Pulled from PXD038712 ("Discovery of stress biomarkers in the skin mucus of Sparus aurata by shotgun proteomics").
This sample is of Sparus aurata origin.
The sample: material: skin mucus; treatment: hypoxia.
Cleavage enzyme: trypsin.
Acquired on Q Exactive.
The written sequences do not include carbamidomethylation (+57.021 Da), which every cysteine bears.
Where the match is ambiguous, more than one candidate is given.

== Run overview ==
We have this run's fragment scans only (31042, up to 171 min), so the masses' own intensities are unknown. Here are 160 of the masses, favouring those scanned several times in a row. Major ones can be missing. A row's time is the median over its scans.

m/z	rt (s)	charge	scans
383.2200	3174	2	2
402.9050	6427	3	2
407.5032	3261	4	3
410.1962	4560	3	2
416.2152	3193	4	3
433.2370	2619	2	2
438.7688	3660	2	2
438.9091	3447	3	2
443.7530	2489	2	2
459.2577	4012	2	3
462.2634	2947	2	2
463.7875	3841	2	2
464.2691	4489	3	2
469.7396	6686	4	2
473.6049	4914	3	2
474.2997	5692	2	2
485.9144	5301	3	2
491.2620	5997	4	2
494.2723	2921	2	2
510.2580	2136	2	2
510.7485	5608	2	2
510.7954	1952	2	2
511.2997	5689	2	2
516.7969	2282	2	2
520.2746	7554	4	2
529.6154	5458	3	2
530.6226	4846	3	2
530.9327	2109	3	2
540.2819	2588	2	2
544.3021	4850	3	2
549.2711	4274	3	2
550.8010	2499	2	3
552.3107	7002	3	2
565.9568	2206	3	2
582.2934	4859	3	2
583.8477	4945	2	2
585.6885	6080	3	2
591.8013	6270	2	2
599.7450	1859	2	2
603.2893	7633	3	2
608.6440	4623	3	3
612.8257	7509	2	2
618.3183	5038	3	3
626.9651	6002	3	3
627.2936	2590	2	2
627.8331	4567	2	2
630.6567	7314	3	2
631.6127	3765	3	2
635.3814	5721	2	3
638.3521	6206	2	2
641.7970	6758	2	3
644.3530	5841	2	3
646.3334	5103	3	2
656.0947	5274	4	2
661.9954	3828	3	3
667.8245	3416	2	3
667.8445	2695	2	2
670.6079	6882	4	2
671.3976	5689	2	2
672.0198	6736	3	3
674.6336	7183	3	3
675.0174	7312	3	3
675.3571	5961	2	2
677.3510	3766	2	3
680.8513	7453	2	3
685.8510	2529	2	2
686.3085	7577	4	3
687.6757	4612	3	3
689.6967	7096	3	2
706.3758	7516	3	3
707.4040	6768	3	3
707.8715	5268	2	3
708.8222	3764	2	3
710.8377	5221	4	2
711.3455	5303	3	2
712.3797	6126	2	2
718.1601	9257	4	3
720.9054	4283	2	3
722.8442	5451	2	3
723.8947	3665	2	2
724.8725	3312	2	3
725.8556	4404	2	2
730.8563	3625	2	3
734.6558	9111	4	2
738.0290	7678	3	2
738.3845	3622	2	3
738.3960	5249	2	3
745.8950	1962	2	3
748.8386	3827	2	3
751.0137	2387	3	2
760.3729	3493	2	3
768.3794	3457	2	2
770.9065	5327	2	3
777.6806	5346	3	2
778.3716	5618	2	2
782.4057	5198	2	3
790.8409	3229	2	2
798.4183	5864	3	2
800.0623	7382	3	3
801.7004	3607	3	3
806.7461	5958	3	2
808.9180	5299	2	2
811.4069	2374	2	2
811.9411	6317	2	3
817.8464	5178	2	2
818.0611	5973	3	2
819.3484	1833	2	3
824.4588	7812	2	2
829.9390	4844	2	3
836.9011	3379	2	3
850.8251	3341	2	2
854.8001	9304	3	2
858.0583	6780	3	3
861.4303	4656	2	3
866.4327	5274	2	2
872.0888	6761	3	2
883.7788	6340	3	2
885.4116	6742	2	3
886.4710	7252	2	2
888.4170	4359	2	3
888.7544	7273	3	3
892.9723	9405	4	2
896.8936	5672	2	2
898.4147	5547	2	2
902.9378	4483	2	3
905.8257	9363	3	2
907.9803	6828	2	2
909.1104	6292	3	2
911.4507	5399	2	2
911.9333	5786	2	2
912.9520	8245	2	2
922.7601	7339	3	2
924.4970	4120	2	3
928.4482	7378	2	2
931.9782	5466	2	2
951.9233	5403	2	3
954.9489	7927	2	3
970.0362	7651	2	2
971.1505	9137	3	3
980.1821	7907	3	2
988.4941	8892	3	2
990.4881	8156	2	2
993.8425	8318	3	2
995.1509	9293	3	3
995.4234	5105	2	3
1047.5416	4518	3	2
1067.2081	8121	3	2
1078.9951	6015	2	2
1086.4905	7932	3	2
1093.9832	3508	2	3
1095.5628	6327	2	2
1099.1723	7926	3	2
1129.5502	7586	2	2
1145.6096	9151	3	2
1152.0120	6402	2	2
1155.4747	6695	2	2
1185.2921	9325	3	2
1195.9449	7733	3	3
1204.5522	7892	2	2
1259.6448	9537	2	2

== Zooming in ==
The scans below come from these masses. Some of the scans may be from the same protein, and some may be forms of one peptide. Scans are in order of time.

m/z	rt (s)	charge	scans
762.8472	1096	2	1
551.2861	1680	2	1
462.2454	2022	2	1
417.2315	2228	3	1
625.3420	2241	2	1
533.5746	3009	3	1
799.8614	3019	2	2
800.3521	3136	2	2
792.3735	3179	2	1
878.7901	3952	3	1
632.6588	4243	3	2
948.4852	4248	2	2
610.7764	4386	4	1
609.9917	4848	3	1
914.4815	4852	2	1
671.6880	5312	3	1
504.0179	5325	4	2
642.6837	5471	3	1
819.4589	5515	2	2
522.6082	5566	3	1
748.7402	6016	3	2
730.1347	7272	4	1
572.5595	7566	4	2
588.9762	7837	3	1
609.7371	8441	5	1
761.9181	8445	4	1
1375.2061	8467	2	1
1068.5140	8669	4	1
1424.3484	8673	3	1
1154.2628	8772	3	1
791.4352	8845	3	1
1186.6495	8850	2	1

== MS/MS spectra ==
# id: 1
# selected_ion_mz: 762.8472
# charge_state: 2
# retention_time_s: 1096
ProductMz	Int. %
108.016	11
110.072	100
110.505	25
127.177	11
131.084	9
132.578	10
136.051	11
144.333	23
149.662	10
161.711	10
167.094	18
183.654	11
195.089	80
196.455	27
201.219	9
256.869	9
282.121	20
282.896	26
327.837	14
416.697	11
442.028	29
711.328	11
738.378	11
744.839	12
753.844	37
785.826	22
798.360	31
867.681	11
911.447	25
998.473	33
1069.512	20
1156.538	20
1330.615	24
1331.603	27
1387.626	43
Candidate: HGSSSASLSSSSSTSR (prob. 99%)
Source protein: Desmoplakin b (LOC115591463, A0A671W225)
Assignments:
110.072,H immonium
167.094,a2
195.089,b2
282.121,b3
711.328,y7
753.844,prec-H2O++
798.360,y8
911.447,y9
998.473,y10
1069.512,y11
1156.538,y12
1330.615,y14
1387.626,y15

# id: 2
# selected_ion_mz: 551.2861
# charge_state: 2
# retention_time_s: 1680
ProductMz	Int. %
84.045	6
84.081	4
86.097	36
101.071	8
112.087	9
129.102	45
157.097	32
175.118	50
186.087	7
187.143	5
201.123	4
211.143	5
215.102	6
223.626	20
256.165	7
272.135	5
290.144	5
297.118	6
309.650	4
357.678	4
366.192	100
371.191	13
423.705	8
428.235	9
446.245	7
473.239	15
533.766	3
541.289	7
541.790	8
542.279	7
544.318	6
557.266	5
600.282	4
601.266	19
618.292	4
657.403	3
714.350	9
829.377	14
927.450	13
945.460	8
Candidate: GVVDIGDRDR (prob. 99%)
Source protein: Desmoplakin b (LOC115591463, A0A671W225)
Assignments:
86.097,L/I immonium
112.087,R-NH3 immonium
129.102,a2
157.097,b2
175.118,y1
215.102,int VD
256.165,b3
272.135,y2-H2O
290.144,y2
309.650,y5++
357.678,y6-NH3++
366.192,y6++
371.191,b4
423.705,y7++
428.235,y3-H2O
446.245,y3
473.239,y8++
542.279,prec-H2O++
600.282,y5-H2O
601.266,y5-NH3
618.292,y5
714.350,y6-NH3
829.377,y7-NH3
927.450,b9

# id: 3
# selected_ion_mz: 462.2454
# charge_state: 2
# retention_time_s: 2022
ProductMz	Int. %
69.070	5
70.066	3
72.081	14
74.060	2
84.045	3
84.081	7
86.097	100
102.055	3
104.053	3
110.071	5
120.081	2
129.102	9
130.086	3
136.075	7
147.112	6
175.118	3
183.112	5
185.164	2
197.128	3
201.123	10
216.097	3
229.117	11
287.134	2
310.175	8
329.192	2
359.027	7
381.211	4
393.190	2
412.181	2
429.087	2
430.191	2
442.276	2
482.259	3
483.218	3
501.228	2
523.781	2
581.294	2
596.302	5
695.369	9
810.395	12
Candidate: IDVNTAYK (prob. 99%)
Source protein: Desmoplakin b (LOC115591463, A0A671W225)
Assignments:
72.081,V immonium
74.060,T immonium
84.081,K-NH3 immonium
86.097,L/I immonium
129.102,y1-H2O
130.086,y1-NH3
136.075,Y immonium
147.112,y1
201.123,a2
216.097,int NT
229.117,b2
287.134,int NTA
310.175,y2
381.211,y3
430.191,int DVNT
482.259,y4
596.302,y5
695.369,y6
810.395,y7

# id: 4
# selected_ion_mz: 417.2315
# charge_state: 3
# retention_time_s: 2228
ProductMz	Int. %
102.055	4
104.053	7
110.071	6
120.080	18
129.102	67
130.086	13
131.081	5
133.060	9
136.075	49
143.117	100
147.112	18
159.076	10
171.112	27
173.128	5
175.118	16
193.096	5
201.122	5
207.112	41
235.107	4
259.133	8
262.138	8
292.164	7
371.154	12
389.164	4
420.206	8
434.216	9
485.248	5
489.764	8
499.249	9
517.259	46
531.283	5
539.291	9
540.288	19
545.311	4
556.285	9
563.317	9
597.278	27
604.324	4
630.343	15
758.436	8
Candidate: AVTGYKLPGTDK (prob. 99%)
Source protein: Desmoplakin b (LOC115591463, A0A671W225)
Assignments:
129.102,y1-H2O
130.086,y1-NH3
131.081,int TG-CO
136.075,Y immonium
143.117,a2
147.112,y1
159.076,int TG
171.112,b2
173.128,int VT-CO
201.122,int VT
259.133,y5++
262.138,y2
292.164,int YK
371.154,int PGTD
420.206,y4
489.764,y9++
499.249,y5-H2O
517.259,y5
531.283,y10-H2O++
540.288,y10++
630.343,y6
758.436,y7

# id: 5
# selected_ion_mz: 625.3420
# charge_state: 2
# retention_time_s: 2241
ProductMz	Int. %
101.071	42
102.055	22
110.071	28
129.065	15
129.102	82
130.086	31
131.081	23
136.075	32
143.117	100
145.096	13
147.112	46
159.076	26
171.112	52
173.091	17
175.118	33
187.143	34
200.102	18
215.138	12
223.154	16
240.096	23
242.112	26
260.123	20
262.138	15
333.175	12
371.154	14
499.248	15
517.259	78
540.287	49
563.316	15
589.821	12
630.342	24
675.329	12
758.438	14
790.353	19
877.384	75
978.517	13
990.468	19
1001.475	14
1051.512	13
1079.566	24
The same neutral mass as scan 4, at another charge and at about the same time. The peaks in common include that scan's b2, y1, y2, y5, y6, y7 and y10++.
Candidate: AVTGYKLPGTDK (prob. 99%)
Source protein: Desmoplakin b (LOC115591463, A0A671W225)
Assignments:
129.102,y1-H2O
130.086,y1-NH3
131.081,int TG-CO
136.075,Y immonium
143.117,a2
147.112,y1
159.076,int TG
171.112,b2
262.138,y2
371.154,int PGTD
499.248,y5-H2O
517.259,y5
540.287,y10++
589.821,y11++
630.342,y6
758.438,y7
978.517,y9
1079.566,y10

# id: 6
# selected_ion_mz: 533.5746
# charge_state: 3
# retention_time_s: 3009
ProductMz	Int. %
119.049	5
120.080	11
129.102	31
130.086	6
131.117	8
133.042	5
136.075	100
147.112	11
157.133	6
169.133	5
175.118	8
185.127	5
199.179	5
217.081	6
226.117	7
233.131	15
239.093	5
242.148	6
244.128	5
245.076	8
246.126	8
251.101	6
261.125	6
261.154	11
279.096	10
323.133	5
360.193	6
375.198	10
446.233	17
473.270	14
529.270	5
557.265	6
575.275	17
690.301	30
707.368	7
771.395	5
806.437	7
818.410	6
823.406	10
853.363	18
Candidate: GSTCIAGVYDEANNK (prob. 99%)
Source protein: Desmoplakin b (LOC115591463, A0A671W225)
Assignments:
129.102,y1-H2O
130.086,y1-NH3
133.042,C(cam) immonium
136.075,Y immonium
147.112,y1
157.133,int IA-CO
185.127,int IA
217.081,int DE-CO
242.148,int IAG
244.128,y2-NH3
245.076,int DE
251.101,int YD-CO
261.154,y2
279.096,int YD
375.198,y3
446.233,y4
557.265,y5-H2O
575.275,y5
690.301,y6
853.363,y7

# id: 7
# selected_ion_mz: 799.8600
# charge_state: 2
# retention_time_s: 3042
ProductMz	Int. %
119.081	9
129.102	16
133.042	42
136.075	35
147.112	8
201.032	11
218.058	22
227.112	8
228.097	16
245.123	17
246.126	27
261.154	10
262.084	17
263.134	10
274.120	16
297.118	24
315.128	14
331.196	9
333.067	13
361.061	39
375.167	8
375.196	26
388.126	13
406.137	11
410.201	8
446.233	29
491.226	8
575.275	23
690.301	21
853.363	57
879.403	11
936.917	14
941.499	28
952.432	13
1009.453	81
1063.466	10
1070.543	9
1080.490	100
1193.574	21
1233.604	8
Same neutral mass as scan 6, at another charge. Recurring here: that scan's y1, y2, y3, y4, y5, y6 and y7.
Candidate: GSTCIAGVYDEANNK (prob. 99%)
Source protein: Desmoplakin b (LOC115591463, A0A671W225)
Assignments:
129.102,y1-H2O
133.042,C(cam) immonium
136.075,Y immonium
147.112,y1
228.097,b3-H2O
246.126,int CI-CO
261.154,y2
262.084,int TC
274.120,int CI
297.118,int EAN-H2O
315.128,int EAN
375.167,int TCI
375.196,y3
388.126,b4-H2O
406.137,b4
446.233,y4
575.275,y5
690.301,y6
853.363,y7
952.432,y8
1009.453,y9
1063.466,y10-NH3
1080.490,y10
1193.574,y11

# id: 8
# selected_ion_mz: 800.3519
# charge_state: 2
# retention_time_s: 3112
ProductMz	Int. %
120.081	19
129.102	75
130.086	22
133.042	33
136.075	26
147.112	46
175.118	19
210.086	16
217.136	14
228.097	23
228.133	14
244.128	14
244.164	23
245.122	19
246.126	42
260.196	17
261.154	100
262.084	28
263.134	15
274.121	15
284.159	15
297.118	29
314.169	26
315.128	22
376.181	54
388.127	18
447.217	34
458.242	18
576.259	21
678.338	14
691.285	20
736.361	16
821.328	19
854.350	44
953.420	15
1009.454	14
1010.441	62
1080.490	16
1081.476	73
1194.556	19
Against scan 7, the neutral mass is about 0.98 Da heavier. Shared peaks include scan 7's y1 and y2. Shifted by that mass: that scan's y3 to 376.181, y4 to 447.217, y5 to 576.259, y6 to 691.285, y7 to 854.350.
Candidate: GSTCIAGVYDEAN[Deamidated]NK (prob. 95%)
Source protein: Desmoplakin b (LOC115591463, A0A671W225)
Assignments:
129.102,y1-H2O
130.086,y1-NH3
133.042,C(cam) immonium
136.075,Y immonium
147.112,y1
228.097,b3-H2O
228.133,int AGV
244.128,y2-NH3
246.126,int CI-CO
261.154,y2
262.084,int TC
274.121,int CI
376.181,y3
388.127,b4-H2O
447.217,y4
576.259,y5
691.285,y6
854.350,y7
953.420,y8
1010.441,y9
1081.476,y10
1194.556,y11

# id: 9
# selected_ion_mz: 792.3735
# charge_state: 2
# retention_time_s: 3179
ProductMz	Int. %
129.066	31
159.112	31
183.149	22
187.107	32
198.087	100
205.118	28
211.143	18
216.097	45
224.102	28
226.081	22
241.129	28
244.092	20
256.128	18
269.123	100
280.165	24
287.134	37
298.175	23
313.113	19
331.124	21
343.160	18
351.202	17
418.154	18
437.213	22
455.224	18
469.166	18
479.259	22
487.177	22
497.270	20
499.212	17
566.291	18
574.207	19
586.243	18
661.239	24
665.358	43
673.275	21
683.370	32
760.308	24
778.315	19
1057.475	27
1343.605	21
Candidate: GASAPLSVSSSSSSSSVS (prob. 90%)
Source protein: Desmoplakin b (LOC115591463, A0A671W225)
Assignments:
129.066,b2
183.149,int PL-CO
187.107,y2-H2O
198.087,b3-H2O
205.118,y2
211.143,int PL
216.097,b3
256.128,int SAP
269.123,b4-H2O
280.165,int PLS-H2O
287.134,b4
298.175,int PLS
479.259,b6-H2O
497.270,b6
566.291,b7-H2O
665.358,b8-H2O
683.370,b8

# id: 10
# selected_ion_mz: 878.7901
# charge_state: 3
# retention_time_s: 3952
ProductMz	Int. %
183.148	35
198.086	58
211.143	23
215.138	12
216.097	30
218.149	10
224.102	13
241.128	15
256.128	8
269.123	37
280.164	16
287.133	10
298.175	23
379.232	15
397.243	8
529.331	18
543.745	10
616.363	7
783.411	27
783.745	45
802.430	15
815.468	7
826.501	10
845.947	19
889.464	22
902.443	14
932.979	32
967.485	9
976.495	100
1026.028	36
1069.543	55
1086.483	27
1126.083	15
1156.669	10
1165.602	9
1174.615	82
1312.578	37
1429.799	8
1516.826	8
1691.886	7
Candidate: GASAPLSVSSSSSSSSVSSRPLSPTLAK (prob. 99%)
Source protein: Desmoplakin b (LOC115591463, A0A671W225)
Assignments:
183.148,int PL-CO
198.086,b3-H2O
211.143,int PL
215.138,int TL
216.097,b3
218.149,y2
256.128,int SAP
269.123,b4-H2O
280.164,int PLS-H2O
287.133,b4
298.175,int PLS
397.243,int PLSV
529.331,y5
616.363,y6
802.430,y16++
826.501,y8
845.947,y17++
889.464,y18++
932.979,y19++
967.485,y20-H2O++
976.495,y20++
1026.028,y21++
1069.543,y22++
1126.083,y23++
1156.669,y11
1165.602,y24-H2O++
1174.615,y24++
1429.799,y14
1516.826,y15

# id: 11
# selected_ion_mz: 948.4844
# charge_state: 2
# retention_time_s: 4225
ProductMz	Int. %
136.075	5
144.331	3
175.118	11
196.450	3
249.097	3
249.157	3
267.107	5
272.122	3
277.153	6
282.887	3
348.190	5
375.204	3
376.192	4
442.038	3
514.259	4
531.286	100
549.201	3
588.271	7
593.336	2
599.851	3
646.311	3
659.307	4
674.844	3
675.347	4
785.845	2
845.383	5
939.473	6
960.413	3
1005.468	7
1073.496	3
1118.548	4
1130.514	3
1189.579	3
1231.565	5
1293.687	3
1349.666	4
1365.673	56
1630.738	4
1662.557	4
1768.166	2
Candidate: LYAAEAAAIGYRDPSTAR (prob. 90%)
Source protein: Desmoplakin b (LOC115591463, A0A671W225)
Assignments:
136.075,Y immonium
175.118,y1
249.157,a2
272.122,int AAE
277.153,b2
348.190,b3
514.259,y5-NH3
531.286,y5
646.311,y6
674.844,y13++
675.347,y13++ isotope
939.473,prec-H2O++
1005.468,y9-NH3
1118.548,y10-NH3
1365.673,b13

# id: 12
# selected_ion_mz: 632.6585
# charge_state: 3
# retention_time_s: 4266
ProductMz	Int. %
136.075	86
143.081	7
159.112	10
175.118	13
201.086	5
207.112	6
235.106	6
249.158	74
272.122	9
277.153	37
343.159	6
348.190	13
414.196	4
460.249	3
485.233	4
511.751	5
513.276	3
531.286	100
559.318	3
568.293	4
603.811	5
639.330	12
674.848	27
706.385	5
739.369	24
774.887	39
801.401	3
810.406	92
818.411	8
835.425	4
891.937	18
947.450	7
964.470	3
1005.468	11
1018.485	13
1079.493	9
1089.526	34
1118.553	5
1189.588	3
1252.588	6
The same neutral mass as scan 11, in a different charge state. Shared peaks include that scan's b2, b3, y1, y5 and y13++.
Candidate: LYAAEAAAIGYRDPSTAR (prob. 99%)
Source protein: Desmoplakin b (LOC115591463, A0A671W225)
Assignments:
136.075,Y immonium
143.081,int AA
175.118,y1
201.086,int AE
207.112,int YA-CO
235.106,int YA
249.158,a2
272.122,int AAE
277.153,b2
343.159,int AAEA
348.190,b3
511.751,y9++
513.276,y5-H2O
531.286,y5
568.293,y10++
603.811,y11++
639.330,y12++
674.848,y13++
739.369,y14++
774.887,y15++
801.401,y16-H2O++
810.406,y16++
891.937,y17++
1005.468,y9-NH3
1118.553,y10-NH3
1189.588,y11-NH3

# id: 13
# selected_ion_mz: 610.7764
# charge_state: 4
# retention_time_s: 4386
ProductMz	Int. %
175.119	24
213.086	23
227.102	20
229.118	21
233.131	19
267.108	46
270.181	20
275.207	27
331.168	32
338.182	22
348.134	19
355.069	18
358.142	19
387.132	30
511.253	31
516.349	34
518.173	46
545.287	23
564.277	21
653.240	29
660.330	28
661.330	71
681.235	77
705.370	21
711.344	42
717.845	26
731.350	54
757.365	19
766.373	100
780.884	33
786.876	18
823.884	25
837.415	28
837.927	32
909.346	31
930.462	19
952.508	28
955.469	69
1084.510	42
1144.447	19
Candidate: MPECYLDPDTEHDASYGALKK (prob. 99%)
Source protein: Desmoplakin b (LOC115591463, A0A671W225)
Assignments:
275.207,y2
358.142,b3
387.132,int PEC
511.253,y14+++
516.349,y5
518.173,b4
545.287,y10++
653.240,a5
660.330,y12++
681.235,b5
717.845,y13++
757.365,y14-H2O++
766.373,y14++
823.884,y15++
909.346,b7
952.508,y9

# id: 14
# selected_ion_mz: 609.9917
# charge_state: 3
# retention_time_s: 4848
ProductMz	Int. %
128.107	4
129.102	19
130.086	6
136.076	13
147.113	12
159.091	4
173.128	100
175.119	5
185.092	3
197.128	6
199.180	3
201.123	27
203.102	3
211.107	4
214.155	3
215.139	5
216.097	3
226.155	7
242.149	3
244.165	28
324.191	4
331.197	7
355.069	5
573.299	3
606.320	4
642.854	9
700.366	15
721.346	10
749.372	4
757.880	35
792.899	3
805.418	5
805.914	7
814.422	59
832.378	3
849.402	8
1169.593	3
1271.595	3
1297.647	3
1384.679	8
Candidate: SLLDDNLRQSLNQSPK (prob. 99%)
Source protein: Desmoplakin b (LOC115591463, A0A671W225)
Assignments:
129.102,y1-H2O
130.086,y1-NH3
147.113,y1
173.128,a2
185.092,int SP
201.123,b2
216.097,int QS
226.155,y2-H2O
244.165,y2
331.197,y3
573.299,y5
642.854,y11++
700.366,y12++
757.880,y13++
792.899,b14++
805.418,y14-H2O++
805.914,y14-NH3++
814.422,y14++

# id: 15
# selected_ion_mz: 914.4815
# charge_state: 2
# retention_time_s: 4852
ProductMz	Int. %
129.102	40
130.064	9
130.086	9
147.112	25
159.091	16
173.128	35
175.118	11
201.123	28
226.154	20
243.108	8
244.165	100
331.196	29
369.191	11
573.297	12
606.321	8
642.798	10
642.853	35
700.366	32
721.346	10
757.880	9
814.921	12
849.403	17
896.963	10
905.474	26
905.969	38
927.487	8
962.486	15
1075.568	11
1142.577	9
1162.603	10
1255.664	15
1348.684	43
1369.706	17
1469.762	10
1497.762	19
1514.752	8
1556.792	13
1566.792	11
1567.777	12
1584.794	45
Same neutral mass as scan 14, at another charge and at about the same time. The peaks in common include scan 14's b2, y1, y2, y3, y5, y11++, y12++ and y13++.
Candidate: SLLDDNLRQSLNQSPK (prob. 99%)
Source protein: Desmoplakin b (LOC115591463, A0A671W225)
Assignments:
129.102,y1-H2O
130.086,y1-NH3
147.112,y1
173.128,a2
201.123,b2
226.154,y2-H2O
243.108,int NQ
244.165,y2
331.196,y3
573.297,y5
642.853,y11++
700.366,y12++
757.880,y13++
905.474,prec-H2O++
905.969,prec-NH3++
927.487,b8
1142.577,b10
1255.664,b11
1369.706,b12
1469.762,a13
1497.762,b13
1514.752,y13
1556.792,a14
1566.792,b14-H2O
1567.777,b14-NH3
1584.794,b14

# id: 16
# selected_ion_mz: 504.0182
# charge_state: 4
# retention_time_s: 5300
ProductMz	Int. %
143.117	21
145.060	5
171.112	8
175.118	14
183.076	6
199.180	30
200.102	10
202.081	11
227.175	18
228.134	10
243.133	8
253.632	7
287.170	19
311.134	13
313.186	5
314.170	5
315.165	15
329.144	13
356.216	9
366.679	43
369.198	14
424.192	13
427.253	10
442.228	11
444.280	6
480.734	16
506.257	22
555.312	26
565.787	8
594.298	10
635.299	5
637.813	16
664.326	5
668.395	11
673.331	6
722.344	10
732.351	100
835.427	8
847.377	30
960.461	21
Candidate: LLEAQIASGGIIDPEHGHR (prob. 99%)
Source protein: Desmoplakin b (LOC115591463, A0A671W225)
Assignments:
143.117,int GI-CO
145.060,int SG
171.112,int GI
175.118,y1
199.180,a2
200.102,int AQ
202.081,int SGG
227.175,b2
228.134,int GGI
243.133,int LE
253.632,y4++
311.134,int EAQ-H2O
313.186,int AQI
314.170,int LEA
315.165,int SGGI
329.144,int EAQ
356.216,b3
366.679,y6++
369.198,y3
424.192,y7++
427.253,b4
442.228,int LEAQ
480.734,y8++
506.257,y4
555.312,b5
565.787,y10++
594.298,y11++
635.299,y5
637.813,y12++
664.326,y13-H2O++
668.395,b6
673.331,y13++
732.351,y6
847.377,y7
960.461,y8

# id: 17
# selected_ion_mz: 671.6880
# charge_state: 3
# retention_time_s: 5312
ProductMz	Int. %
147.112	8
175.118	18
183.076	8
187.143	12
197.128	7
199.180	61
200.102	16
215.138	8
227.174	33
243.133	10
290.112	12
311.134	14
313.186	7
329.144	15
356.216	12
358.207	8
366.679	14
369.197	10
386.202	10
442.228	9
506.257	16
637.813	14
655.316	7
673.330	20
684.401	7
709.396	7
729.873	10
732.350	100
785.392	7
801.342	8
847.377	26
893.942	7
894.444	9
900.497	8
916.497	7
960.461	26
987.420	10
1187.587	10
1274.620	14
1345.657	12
The same neutral mass as scan 16, at another charge and at about the same time. Recurring here: that scan's y3, y4, y6, y6++, y7, y8, y12++ and y13++.
Candidate: LLEAQIASGGIIDPEHGHR (prob. 99%)
Source protein: Desmoplakin b (LOC115591463, A0A671W225)
Assignments:
175.118,y1
199.180,a2
200.102,int AQ
215.138,int LE-CO
227.174,b2
243.133,int LE
311.134,int EAQ-H2O
313.186,int AQI
329.144,int EAQ
356.216,b3
366.679,y6++
369.197,y3
442.228,int LEAQ
506.257,y4
637.813,y12++
673.330,y13++
729.873,y14++
732.350,y6
785.392,y15-NH3++
847.377,y7
893.942,y17++
894.444,y17++ isotope
960.461,y8
1187.587,y11
1274.620,y12
1345.657,y13

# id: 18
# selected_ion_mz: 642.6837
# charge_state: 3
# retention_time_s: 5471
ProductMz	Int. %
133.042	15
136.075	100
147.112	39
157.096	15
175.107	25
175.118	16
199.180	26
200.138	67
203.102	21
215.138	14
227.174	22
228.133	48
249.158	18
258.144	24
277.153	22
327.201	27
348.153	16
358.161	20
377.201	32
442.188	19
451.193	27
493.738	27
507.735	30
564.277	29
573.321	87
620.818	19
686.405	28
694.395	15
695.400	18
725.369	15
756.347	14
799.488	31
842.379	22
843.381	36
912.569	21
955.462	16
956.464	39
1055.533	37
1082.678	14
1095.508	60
Candidate: CKTESHTGLLLLPVTEK (prob. 99%)
Source protein: Desmoplakin b (LOC115591463, A0A671W225)
Assignments:
133.042,a1
147.112,y1
258.144,y2-H2O
377.201,y3
442.188,b8-H2O++
451.193,b8++
507.735,b9++
564.277,b10++
573.321,y5
620.818,b11++
686.405,y6
695.400,y13-H2O++
799.488,y7
912.569,y8
1082.678,y10

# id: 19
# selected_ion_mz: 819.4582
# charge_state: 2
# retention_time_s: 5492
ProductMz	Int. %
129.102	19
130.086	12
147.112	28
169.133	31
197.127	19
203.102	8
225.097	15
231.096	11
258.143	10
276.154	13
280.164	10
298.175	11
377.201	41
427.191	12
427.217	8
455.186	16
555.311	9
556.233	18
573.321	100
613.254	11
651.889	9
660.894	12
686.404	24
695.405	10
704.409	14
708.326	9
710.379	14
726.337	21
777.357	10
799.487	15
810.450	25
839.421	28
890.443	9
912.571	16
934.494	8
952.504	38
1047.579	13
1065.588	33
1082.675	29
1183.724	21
Compared with scan 18, this peptide measures about 288.13 Da lighter. The peaks in common include that scan's y1, y3, y5, y6, y7, y8 and y10.
Candidate: TESHTGLLLLPVTEK (prob. 99%)
Source protein: Desmoplakin b (LOC115591463, A0A671W225)
Assignments:
129.102,y1-H2O
130.086,y1-NH3
147.112,y1
169.133,int PV-CO
197.127,int PV
203.102,a2
225.097,int SH
231.096,b2
258.143,y2-H2O
276.154,y2
280.164,int PVT-H2O
298.175,int PVT
377.201,y3
427.191,a4
427.217,int PVTE
455.186,b4
555.311,y5-H2O
556.233,b5
573.321,y5
613.254,b6
651.889,y12-H2O++
660.894,y12++
686.404,y6
695.405,y13-H2O++
704.409,y13++
708.326,b7-H2O
726.337,b7
799.487,y7
810.450,prec-H2O++
839.421,b8
912.571,y8
934.494,b9-H2O
952.504,b9
1047.579,b10-H2O
1065.588,b10
1082.675,y10
1183.724,y11

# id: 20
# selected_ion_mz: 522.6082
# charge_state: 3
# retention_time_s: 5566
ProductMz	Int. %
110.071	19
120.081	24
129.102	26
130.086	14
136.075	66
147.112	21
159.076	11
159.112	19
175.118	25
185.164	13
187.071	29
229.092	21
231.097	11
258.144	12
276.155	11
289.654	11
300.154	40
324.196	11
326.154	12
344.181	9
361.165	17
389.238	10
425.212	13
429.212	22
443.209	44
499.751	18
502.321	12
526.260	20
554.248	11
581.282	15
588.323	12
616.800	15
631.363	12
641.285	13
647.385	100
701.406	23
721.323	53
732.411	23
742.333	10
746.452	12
Candidate: TGRQYDITELLEK (prob. 99%)
Source protein: Desmoplakin b (LOC115591463, A0A671W225)
Assignments:
129.102,y1-H2O
130.086,y1-NH3
136.075,Y immonium
147.112,y1
159.076,b2
258.144,y2-H2O
276.155,y2
344.181,int ITE
361.165,b6++
389.238,y3
502.321,y4
631.363,y5
721.323,b6
732.411,y6

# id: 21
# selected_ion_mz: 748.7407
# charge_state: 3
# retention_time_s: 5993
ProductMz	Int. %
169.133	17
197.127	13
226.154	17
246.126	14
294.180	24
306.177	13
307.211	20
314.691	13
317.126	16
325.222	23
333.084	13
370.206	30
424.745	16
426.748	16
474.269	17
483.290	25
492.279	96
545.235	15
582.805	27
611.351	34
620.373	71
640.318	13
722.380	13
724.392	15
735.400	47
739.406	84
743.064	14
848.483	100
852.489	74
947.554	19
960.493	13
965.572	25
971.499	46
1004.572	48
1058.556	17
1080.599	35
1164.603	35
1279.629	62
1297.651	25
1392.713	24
Candidate: KPVSAQQLLDCGVLDKPTFK (prob. 99%)
Source protein: Desmoplakin b (LOC115591463, A0A671W225)
Assignments:
169.133,int PV-CO
197.127,int PV
226.154,b2
294.180,y2
306.177,b6++
307.211,b3-H2O
317.126,int CGV
325.222,b3
333.084,int DCG
370.206,b7++
424.745,y7++
426.748,b8++
474.269,y4-H2O
483.290,b5
492.279,y4
582.805,y10++
611.351,b6
620.373,y5
640.318,y11++
722.380,b7-NH3
735.400,y6
739.406,b7
743.064,prec-NH3+++
848.483,y7
852.489,b8
947.554,y8
960.493,y17++
965.572,b9
1004.572,y9
1058.556,y19++
1080.599,b10
1164.603,y10
1279.629,y11
1297.651,b12
1392.713,y12

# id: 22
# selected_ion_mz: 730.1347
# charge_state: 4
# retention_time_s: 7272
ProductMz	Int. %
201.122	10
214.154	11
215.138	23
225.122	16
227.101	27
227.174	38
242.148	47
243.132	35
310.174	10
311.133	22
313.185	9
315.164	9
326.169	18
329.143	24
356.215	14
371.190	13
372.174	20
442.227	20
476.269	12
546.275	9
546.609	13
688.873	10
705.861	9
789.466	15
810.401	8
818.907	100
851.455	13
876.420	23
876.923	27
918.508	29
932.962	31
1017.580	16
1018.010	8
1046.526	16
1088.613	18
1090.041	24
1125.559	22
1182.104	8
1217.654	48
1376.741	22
Relative to scan 16, the neutral mass is about 904.47 Da heavier. Shared peaks include that scan's b2 and b3. Shifted by that mass, divided by the ion's charge: that scan's y4++ to 705.861 (y12++ here), y6++ to 818.907 (y14++ here), y7++ to 876.420 (y15++ here), y8++ to 932.962 (y16++ here), y10++ to 1018.010 (y18++ here).
Candidate: LLEAQIASGGIIDPEHGHRIDVNTAYK (prob. 99%)
Source protein: Desmoplakin b (LOC115591463, A0A671W225)
Assignments:
227.174,b2
310.174,y2
311.133,int EAQ-H2O
313.185,int AQI
315.164,int VNT
326.169,int IDP
329.143,int EAQ
356.215,b3
546.275,y14+++
546.609,y14+++ isotope
705.861,y12++
810.401,y7
818.907,y14++
876.420,y15++
876.923,y15++ isotope
932.962,y16++
1018.010,y18++
1046.526,y19++
1090.041,y20++
1125.559,y21++
1182.104,y22++
Likely also present: LQEAVESLLSLEK, 2+, precursor 729.91. Ions: b2 242.148, b3 371.190, b4 442.227, y4 476.269, y7 789.466, y8 918.508, y9 1017.580, y10 1088.613, y11 1217.654

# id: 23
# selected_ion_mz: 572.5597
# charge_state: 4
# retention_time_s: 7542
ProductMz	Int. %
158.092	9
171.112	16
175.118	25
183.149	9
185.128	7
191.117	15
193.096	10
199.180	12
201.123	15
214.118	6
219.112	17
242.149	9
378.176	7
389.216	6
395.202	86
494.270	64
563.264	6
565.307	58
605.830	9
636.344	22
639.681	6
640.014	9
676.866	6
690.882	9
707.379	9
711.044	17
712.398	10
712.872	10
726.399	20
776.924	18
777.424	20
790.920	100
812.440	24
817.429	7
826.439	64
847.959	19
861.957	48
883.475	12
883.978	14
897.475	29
Candidate: GVVDIGDRDRLLAAEAAAVGYR (prob. 99%)
Source protein: Desmoplakin b (LOC115591463, A0A671W225)
Assignments:
158.092,y1-NH3
171.112,int IG
175.118,y1
185.128,int LA
214.118,int AAA
242.149,int AAV
378.176,y3-NH3
395.202,y3
494.270,y4
565.307,y5
636.344,y6
639.681,y18+++
640.014,y18+++ isotope
690.882,b13++
707.379,y7
711.044,y20+++
726.399,b14++
790.920,b15++
817.429,b16-H2O++
826.439,b16++
861.957,b17++
897.475,b18++

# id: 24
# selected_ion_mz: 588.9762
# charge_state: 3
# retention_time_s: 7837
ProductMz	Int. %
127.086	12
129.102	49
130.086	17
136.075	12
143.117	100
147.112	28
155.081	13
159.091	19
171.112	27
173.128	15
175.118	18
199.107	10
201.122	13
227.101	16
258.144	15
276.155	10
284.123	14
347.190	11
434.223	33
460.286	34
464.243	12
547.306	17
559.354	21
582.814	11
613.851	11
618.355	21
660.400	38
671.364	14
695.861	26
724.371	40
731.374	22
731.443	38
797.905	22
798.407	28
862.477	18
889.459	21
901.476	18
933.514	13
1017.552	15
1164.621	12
Candidate: GLFGPEFKDNLLSAEK (prob. 99%)
Source protein: Desmoplakin b (LOC115591463, A0A671W225)
Assignments:
127.086,int GP-CO
129.102,y1-H2O
130.086,y1-NH3
143.117,a2
147.112,y1
155.081,int GP
171.112,b2
173.128,int LS-CO
199.107,int PE-CO
201.122,int LS
227.101,int PE
258.144,y2-H2O
276.155,y2
284.123,int GPE
347.190,y3
434.223,y4
547.306,y5
582.814,y10++
695.861,y12++
724.371,y13++
797.905,y14++
798.407,y14++ isotope
889.459,y8
1017.552,y9
1164.621,y10
Likely also present: KFTPQEVAMATVTALR, 3+, precursor 588.32. Ions: y1 175.118, y4 460.286, y5 559.354, y6 660.400, b6 731.374, y7 731.443, y8 862.477, b8 901.476, y9 933.514

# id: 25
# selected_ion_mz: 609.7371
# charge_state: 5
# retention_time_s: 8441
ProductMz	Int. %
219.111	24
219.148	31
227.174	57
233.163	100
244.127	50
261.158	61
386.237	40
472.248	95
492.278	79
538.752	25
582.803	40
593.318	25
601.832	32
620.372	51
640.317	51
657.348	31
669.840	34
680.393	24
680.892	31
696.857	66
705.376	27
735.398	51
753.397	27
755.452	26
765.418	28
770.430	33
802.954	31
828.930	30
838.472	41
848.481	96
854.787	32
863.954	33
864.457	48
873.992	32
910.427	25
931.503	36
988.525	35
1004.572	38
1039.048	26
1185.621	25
Relative to scan 21, this peptide measures about 800.45 Da heavier. Shared peaks include that scan's y4, y5, y6, y7, y9, y10++ and y11++. Shifted by that mass, divided by the ion's charge: that scan's b7++ to 770.430 (b14++ here).
Candidate: LIFDGVRKPVSAQQLLDCGVLDKPTFK (prob. 90%)
Source protein: Desmoplakin b (LOC115591463, A0A671W225)
Assignments:
227.174,b2
492.278,y4
582.803,y10++
620.372,y5
640.317,y11++
696.857,y12++
735.398,y6
753.397,y13++
770.430,b14++
848.481,y7
1004.572,y9

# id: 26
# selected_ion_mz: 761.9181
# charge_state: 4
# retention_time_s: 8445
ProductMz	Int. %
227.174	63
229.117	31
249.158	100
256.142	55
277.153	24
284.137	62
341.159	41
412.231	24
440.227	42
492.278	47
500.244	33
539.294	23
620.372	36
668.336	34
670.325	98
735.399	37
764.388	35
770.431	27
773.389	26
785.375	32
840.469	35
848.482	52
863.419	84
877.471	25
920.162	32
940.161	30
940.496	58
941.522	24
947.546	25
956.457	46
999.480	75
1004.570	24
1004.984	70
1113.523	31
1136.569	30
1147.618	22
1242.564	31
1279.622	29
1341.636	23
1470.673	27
The same neutral mass as scan 25, in a different charge state and at about the same time. Shared peaks include scan 25's b2, b14++, y4, y5, y6, y7 and y9.
Candidate: LIFDGVRKPVSAQQLLDCGVLDKPTFK (prob. 90%)
Source protein: Desmoplakin b (LOC115591463, A0A671W225)
Assignments:
227.174,b2
277.153,y2-NH3
492.278,y4
620.372,y5
735.399,y6
770.431,b14++
848.482,y7
940.161,y25+++
940.496,y25+++ isotope
947.546,y8
1004.570,y9
1279.622,y11

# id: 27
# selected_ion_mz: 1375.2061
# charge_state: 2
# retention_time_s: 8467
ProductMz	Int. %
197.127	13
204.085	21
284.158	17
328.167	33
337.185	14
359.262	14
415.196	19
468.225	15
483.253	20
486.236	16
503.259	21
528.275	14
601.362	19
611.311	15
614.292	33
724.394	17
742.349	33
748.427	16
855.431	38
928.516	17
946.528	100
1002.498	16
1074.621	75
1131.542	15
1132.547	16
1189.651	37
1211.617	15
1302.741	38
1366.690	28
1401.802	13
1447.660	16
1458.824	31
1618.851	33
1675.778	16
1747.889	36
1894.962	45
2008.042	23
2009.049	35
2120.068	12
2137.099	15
Candidate: MPVSAQQLFECGVLDKPTFNQLVK (prob. 99%)
Source protein: Desmoplakin b (LOC115591463, A0A671W225)
Assignments:
197.127,int PV
284.158,int PVS
328.167,b3
359.262,y3
415.196,b4
468.225,b5-H2O
483.253,int PVSAQ
486.236,b5
503.259,int FNQL
601.362,y5
611.311,int PVSAQQ
614.292,b6
742.349,b7
748.427,y6
855.431,b8
928.516,y8-H2O
946.528,y8
1002.498,b9
1074.621,y9
1131.542,b10
1132.547,b10 isotope
1189.651,y10
1211.617,y21++
1302.741,y11
1366.690,prec-NH3++
1401.802,y12
1447.660,b13
1458.824,y13
1618.851,y14
1675.778,b15
1747.889,y15
1894.962,y16
2008.042,y17
2009.049,y17 isotope

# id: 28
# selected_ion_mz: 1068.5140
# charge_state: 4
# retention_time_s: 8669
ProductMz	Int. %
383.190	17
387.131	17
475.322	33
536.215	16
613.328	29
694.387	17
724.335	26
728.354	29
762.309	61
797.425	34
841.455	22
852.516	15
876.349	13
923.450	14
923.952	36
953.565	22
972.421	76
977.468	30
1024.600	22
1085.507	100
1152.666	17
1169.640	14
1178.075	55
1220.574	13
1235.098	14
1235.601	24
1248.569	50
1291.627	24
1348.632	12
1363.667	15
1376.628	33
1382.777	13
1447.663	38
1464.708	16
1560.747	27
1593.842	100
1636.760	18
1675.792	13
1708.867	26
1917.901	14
Candidate: DRDLIDEDLYQALNQNPECFLDPDTQQATTYISLKK (prob. 90%)
Source protein: Desmoplakin b (LOC115591463, A0A671W225)
Assignments:
387.131,int PEC
475.322,y4
536.215,int CFLD
613.328,b5
724.335,b12++
728.354,b6
762.309,int PECFLD
797.425,y14++
852.516,y7
953.565,y8
972.421,b8
1024.600,y9
1085.507,b9
1152.666,y10
1178.075,y20++
1220.574,a10
1235.098,y21++
1235.601,y21++ isotope
1248.569,b10
1348.632,a11
1376.628,b11
1447.663,b12
1560.747,b13
1593.842,y14
1708.867,y15

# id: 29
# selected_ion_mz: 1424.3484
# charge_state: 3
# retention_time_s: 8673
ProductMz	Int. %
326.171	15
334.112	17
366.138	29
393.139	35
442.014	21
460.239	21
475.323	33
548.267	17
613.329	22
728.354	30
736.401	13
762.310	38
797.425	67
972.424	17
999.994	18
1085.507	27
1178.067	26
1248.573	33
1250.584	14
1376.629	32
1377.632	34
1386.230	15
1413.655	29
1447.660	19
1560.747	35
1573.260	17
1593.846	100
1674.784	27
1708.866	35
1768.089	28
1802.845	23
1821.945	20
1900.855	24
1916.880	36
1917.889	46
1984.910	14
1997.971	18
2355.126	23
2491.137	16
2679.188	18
The same neutral mass as scan 28, in a different charge state and at about the same time. Recurring here: scan 28's b11, b12, b13, y4, y14, y14++, y15 and y20++.
Candidate: DRDLIDEDLYQALNQNPECFLDPDTQQATTYISLKK (prob. 90%)
Source protein: Desmoplakin b (LOC115591463, A0A671W225)
Assignments:
326.171,int LDP
475.323,y4
613.329,b5
728.354,b6
762.310,int PECFLD
797.425,y14++
972.424,b8
1085.507,b9
1178.067,y20++
1248.573,b10
1376.629,b11
1377.632,b11 isotope
1447.660,b12
1560.747,b13
1593.846,y14
1674.784,b14
1708.866,y15
1802.845,b15
1821.945,y16
1916.880,b16
1917.889,b16 isotope
2355.126,y20

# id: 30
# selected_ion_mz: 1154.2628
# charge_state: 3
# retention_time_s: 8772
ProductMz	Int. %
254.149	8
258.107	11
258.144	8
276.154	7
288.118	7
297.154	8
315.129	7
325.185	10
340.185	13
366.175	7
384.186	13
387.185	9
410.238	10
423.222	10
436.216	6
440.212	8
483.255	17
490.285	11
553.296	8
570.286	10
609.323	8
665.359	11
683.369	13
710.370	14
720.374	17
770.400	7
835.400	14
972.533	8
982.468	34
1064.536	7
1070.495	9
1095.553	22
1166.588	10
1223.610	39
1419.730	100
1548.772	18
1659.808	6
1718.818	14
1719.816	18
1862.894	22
Candidate: NISSVSISLASPIETVGEQEPVGAIFDTETLEK (prob. 90%)
Source protein: Desmoplakin b (LOC115591463, A0A671W225)
Assignments:
254.149,int PVG
258.107,int EQ
258.144,y2-H2O
276.154,y2
297.154,b3-H2O
315.129,int GEQ
325.185,int PVGA
340.185,int PIE
384.186,b4-H2O
387.185,int ETVG
483.255,b5-H2O
490.285,y4
570.286,b6-H2O
683.369,b7-H2O
710.370,y13++
720.374,y6
770.400,b8-H2O
835.400,y7
972.533,b10
982.468,y8
1095.553,y9
1166.588,y10
1223.610,y11
1419.730,y13
1548.772,y14
1659.808,y15-NH3
1862.894,y17

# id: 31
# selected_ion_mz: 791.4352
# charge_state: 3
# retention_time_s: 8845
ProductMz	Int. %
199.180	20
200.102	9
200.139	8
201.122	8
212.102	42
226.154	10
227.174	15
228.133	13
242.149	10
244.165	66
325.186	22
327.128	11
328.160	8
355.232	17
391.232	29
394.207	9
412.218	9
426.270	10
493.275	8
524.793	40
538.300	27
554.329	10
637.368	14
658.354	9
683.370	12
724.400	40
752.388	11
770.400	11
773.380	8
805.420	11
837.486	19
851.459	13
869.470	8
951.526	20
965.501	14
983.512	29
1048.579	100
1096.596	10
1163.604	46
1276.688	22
Candidate: LLQAQESVGGILDPNLSVFFPK (prob. 99%)
Source protein: Desmoplakin b (LOC115591463, A0A671W225)
Assignments:
199.180,a2
200.102,int QA
200.139,int NL-CO
201.122,int LS
212.102,int PN
226.154,y2-H2O
227.174,b2
228.133,int NL
242.149,int LQ
244.165,y2
325.186,int PNL
327.128,int DPN
328.160,int QAQ
355.232,b3
391.232,y3
412.218,int PNLS
426.270,b4
524.793,y9++
538.300,y4
554.329,b5
637.368,y5
658.354,int PNLSVF
683.370,b6
724.400,y6
752.388,b7-H2O
770.400,b7
837.486,y7
851.459,b8-H2O
869.470,b8
951.526,y8
965.501,b10-H2O
983.512,b10
1048.579,y9
1096.596,b11
1163.604,y10
1276.688,y11

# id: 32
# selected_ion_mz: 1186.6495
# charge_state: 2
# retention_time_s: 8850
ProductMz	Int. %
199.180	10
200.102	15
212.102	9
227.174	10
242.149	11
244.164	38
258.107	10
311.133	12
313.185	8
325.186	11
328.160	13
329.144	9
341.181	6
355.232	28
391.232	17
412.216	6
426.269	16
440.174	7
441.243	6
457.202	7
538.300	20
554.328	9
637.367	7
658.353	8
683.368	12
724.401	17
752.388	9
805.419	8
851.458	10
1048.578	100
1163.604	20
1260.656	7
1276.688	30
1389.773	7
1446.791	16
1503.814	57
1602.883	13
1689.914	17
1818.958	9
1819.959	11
Same neutral mass as scan 31, at another charge and at about the same time. The peaks in common include that scan's y2, y3, y4, y5, y6, y9, y10 and y11.
Candidate: LLQAQESVGGILDPNLSVFFPK (prob. 99%)
Source protein: Desmoplakin b (LOC115591463, A0A671W225)
Assignments:
199.180,a2
200.102,int QA
212.102,int PN
227.174,b2
242.149,int LQ
244.164,y2
258.107,int QE
311.133,int AQE-H2O
313.185,int LQA
325.186,int PNL
328.160,int QAQ
329.144,int AQE
355.232,b3
391.232,y3
412.216,int PNLS
426.269,b4
441.243,int LQAQ
457.202,int QAQE
538.300,y4
554.328,b5
637.367,y5
658.353,int PNLSVF
683.368,b6
724.401,y6
752.388,b7-H2O
851.458,b8-H2O
1048.578,y9
1163.604,y10
1276.688,y11
1389.773,y12
1446.791,y13
1503.814,y14
1602.883,y15
1689.914,y16
1818.958,y17
1819.959,y17 isotope

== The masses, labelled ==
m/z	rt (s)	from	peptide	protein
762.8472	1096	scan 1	HGSSSASLSSSSSTSR	Desmoplakin b (A0A671W225)
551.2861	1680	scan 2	GVVDIGDRDR	Desmoplakin b (A0A671W225)
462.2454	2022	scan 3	IDVNTAYK	Desmoplakin b (A0A671W225)
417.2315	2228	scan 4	AVTGYKLPGTDK	Desmoplakin b (A0A671W225)
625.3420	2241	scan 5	AVTGYKLPGTDK	Desmoplakin b (A0A671W225)
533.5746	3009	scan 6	GSTCIAGVYDEANNK	Desmoplakin b (A0A671W225)
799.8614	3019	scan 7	GSTCIAGVYDEANNK	Desmoplakin b (A0A671W225)
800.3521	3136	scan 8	GSTCIAGVYDEAN[Deamidated]NK	Desmoplakin b (A0A671W225)
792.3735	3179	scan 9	GASAPLSVSSSSSSSSVS	Desmoplakin b (A0A671W225)
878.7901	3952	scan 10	GASAPLSVSSSSSSSSVSSRPLSPTLAK	Desmoplakin b (A0A671W225)
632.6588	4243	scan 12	LYAAEAAAIGYRDPSTAR	Desmoplakin b (A0A671W225)
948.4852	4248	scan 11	LYAAEAAAIGYRDPSTAR	Desmoplakin b (A0A671W225)
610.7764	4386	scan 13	MPECYLDPDTEHDASYGALKK	Desmoplakin b (A0A671W225)
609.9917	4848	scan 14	SLLDDNLRQSLNQSPK	Desmoplakin b (A0A671W225)
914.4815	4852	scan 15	SLLDDNLRQSLNQSPK	Desmoplakin b (A0A671W225)
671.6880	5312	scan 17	LLEAQIASGGIIDPEHGHR	Desmoplakin b (A0A671W225)
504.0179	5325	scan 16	LLEAQIASGGIIDPEHGHR	Desmoplakin b (A0A671W225)
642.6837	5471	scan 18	CKTESHTGLLLLPVTEK	Desmoplakin b (A0A671W225)
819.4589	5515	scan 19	TESHTGLLLLPVTEK	Desmoplakin b (A0A671W225)
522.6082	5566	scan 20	TGRQYDITELLEK	Desmoplakin b (A0A671W225)
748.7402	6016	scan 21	KPVSAQQLLDCGVLDKPTFK	Desmoplakin b (A0A671W225)
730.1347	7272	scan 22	LLEAQIASGGIIDPEHGHRIDVNTAYK	Desmoplakin b (A0A671W225)
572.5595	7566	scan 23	GVVDIGDRDRLLAAEAAAVGYR	Desmoplakin b (A0A671W225)
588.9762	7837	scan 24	GLFGPEFKDNLLSAEK	Desmoplakin b (A0A671W225)
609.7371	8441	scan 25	LIFDGVRKPVSAQQLLDCGVLDKPTFK	Desmoplakin b (A0A671W225)
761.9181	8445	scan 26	LIFDGVRKPVSAQQLLDCGVLDKPTFK	Desmoplakin b (A0A671W225)
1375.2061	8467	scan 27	MPVSAQQLFECGVLDKPTFNQLVK	Desmoplakin b (A0A671W225)
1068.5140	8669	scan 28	DRDLIDEDLYQALNQNPECFLDPDTQQATTYISLKK	Desmoplakin b (A0A671W225)
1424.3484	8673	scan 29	DRDLIDEDLYQALNQNPECFLDPDTQQATTYISLKK	Desmoplakin b (A0A671W225)
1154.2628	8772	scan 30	NISSVSISLASPIETVGEQEPVGAIFDTETLEK	Desmoplakin b (A0A671W225)
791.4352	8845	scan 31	LLQAQESVGGILDPNLSVFFPK	Desmoplakin b (A0A671W225)
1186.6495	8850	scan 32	LLQAQESVGGILDPNLSVFFPK	Desmoplakin b (A0A671W225)

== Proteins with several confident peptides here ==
- Scans 1, 2, 3, 4, 5, 6, 7, 8, 9, 10, 11, 12, 13, 14, 15, 16, 17, 18, 19, 20, 21, 22, 23, 24, 25, 26, 27, 28, 29, 30, 31 and 32: 23 peptides of Desmoplakin b (LOC115591463, A0A671W225). These scans cover residues 3157-3183, 3315-3336, 3356-3376, 3407-3430, 3510-3531, 3586-3601, 3621-3637, 3763-3780, 3827-3862, 3930-3944, 3993-4020, 4041-4067, 4197-4209, 4240-4255, 4346-4373 and 4402-4434 of its 4676 residues.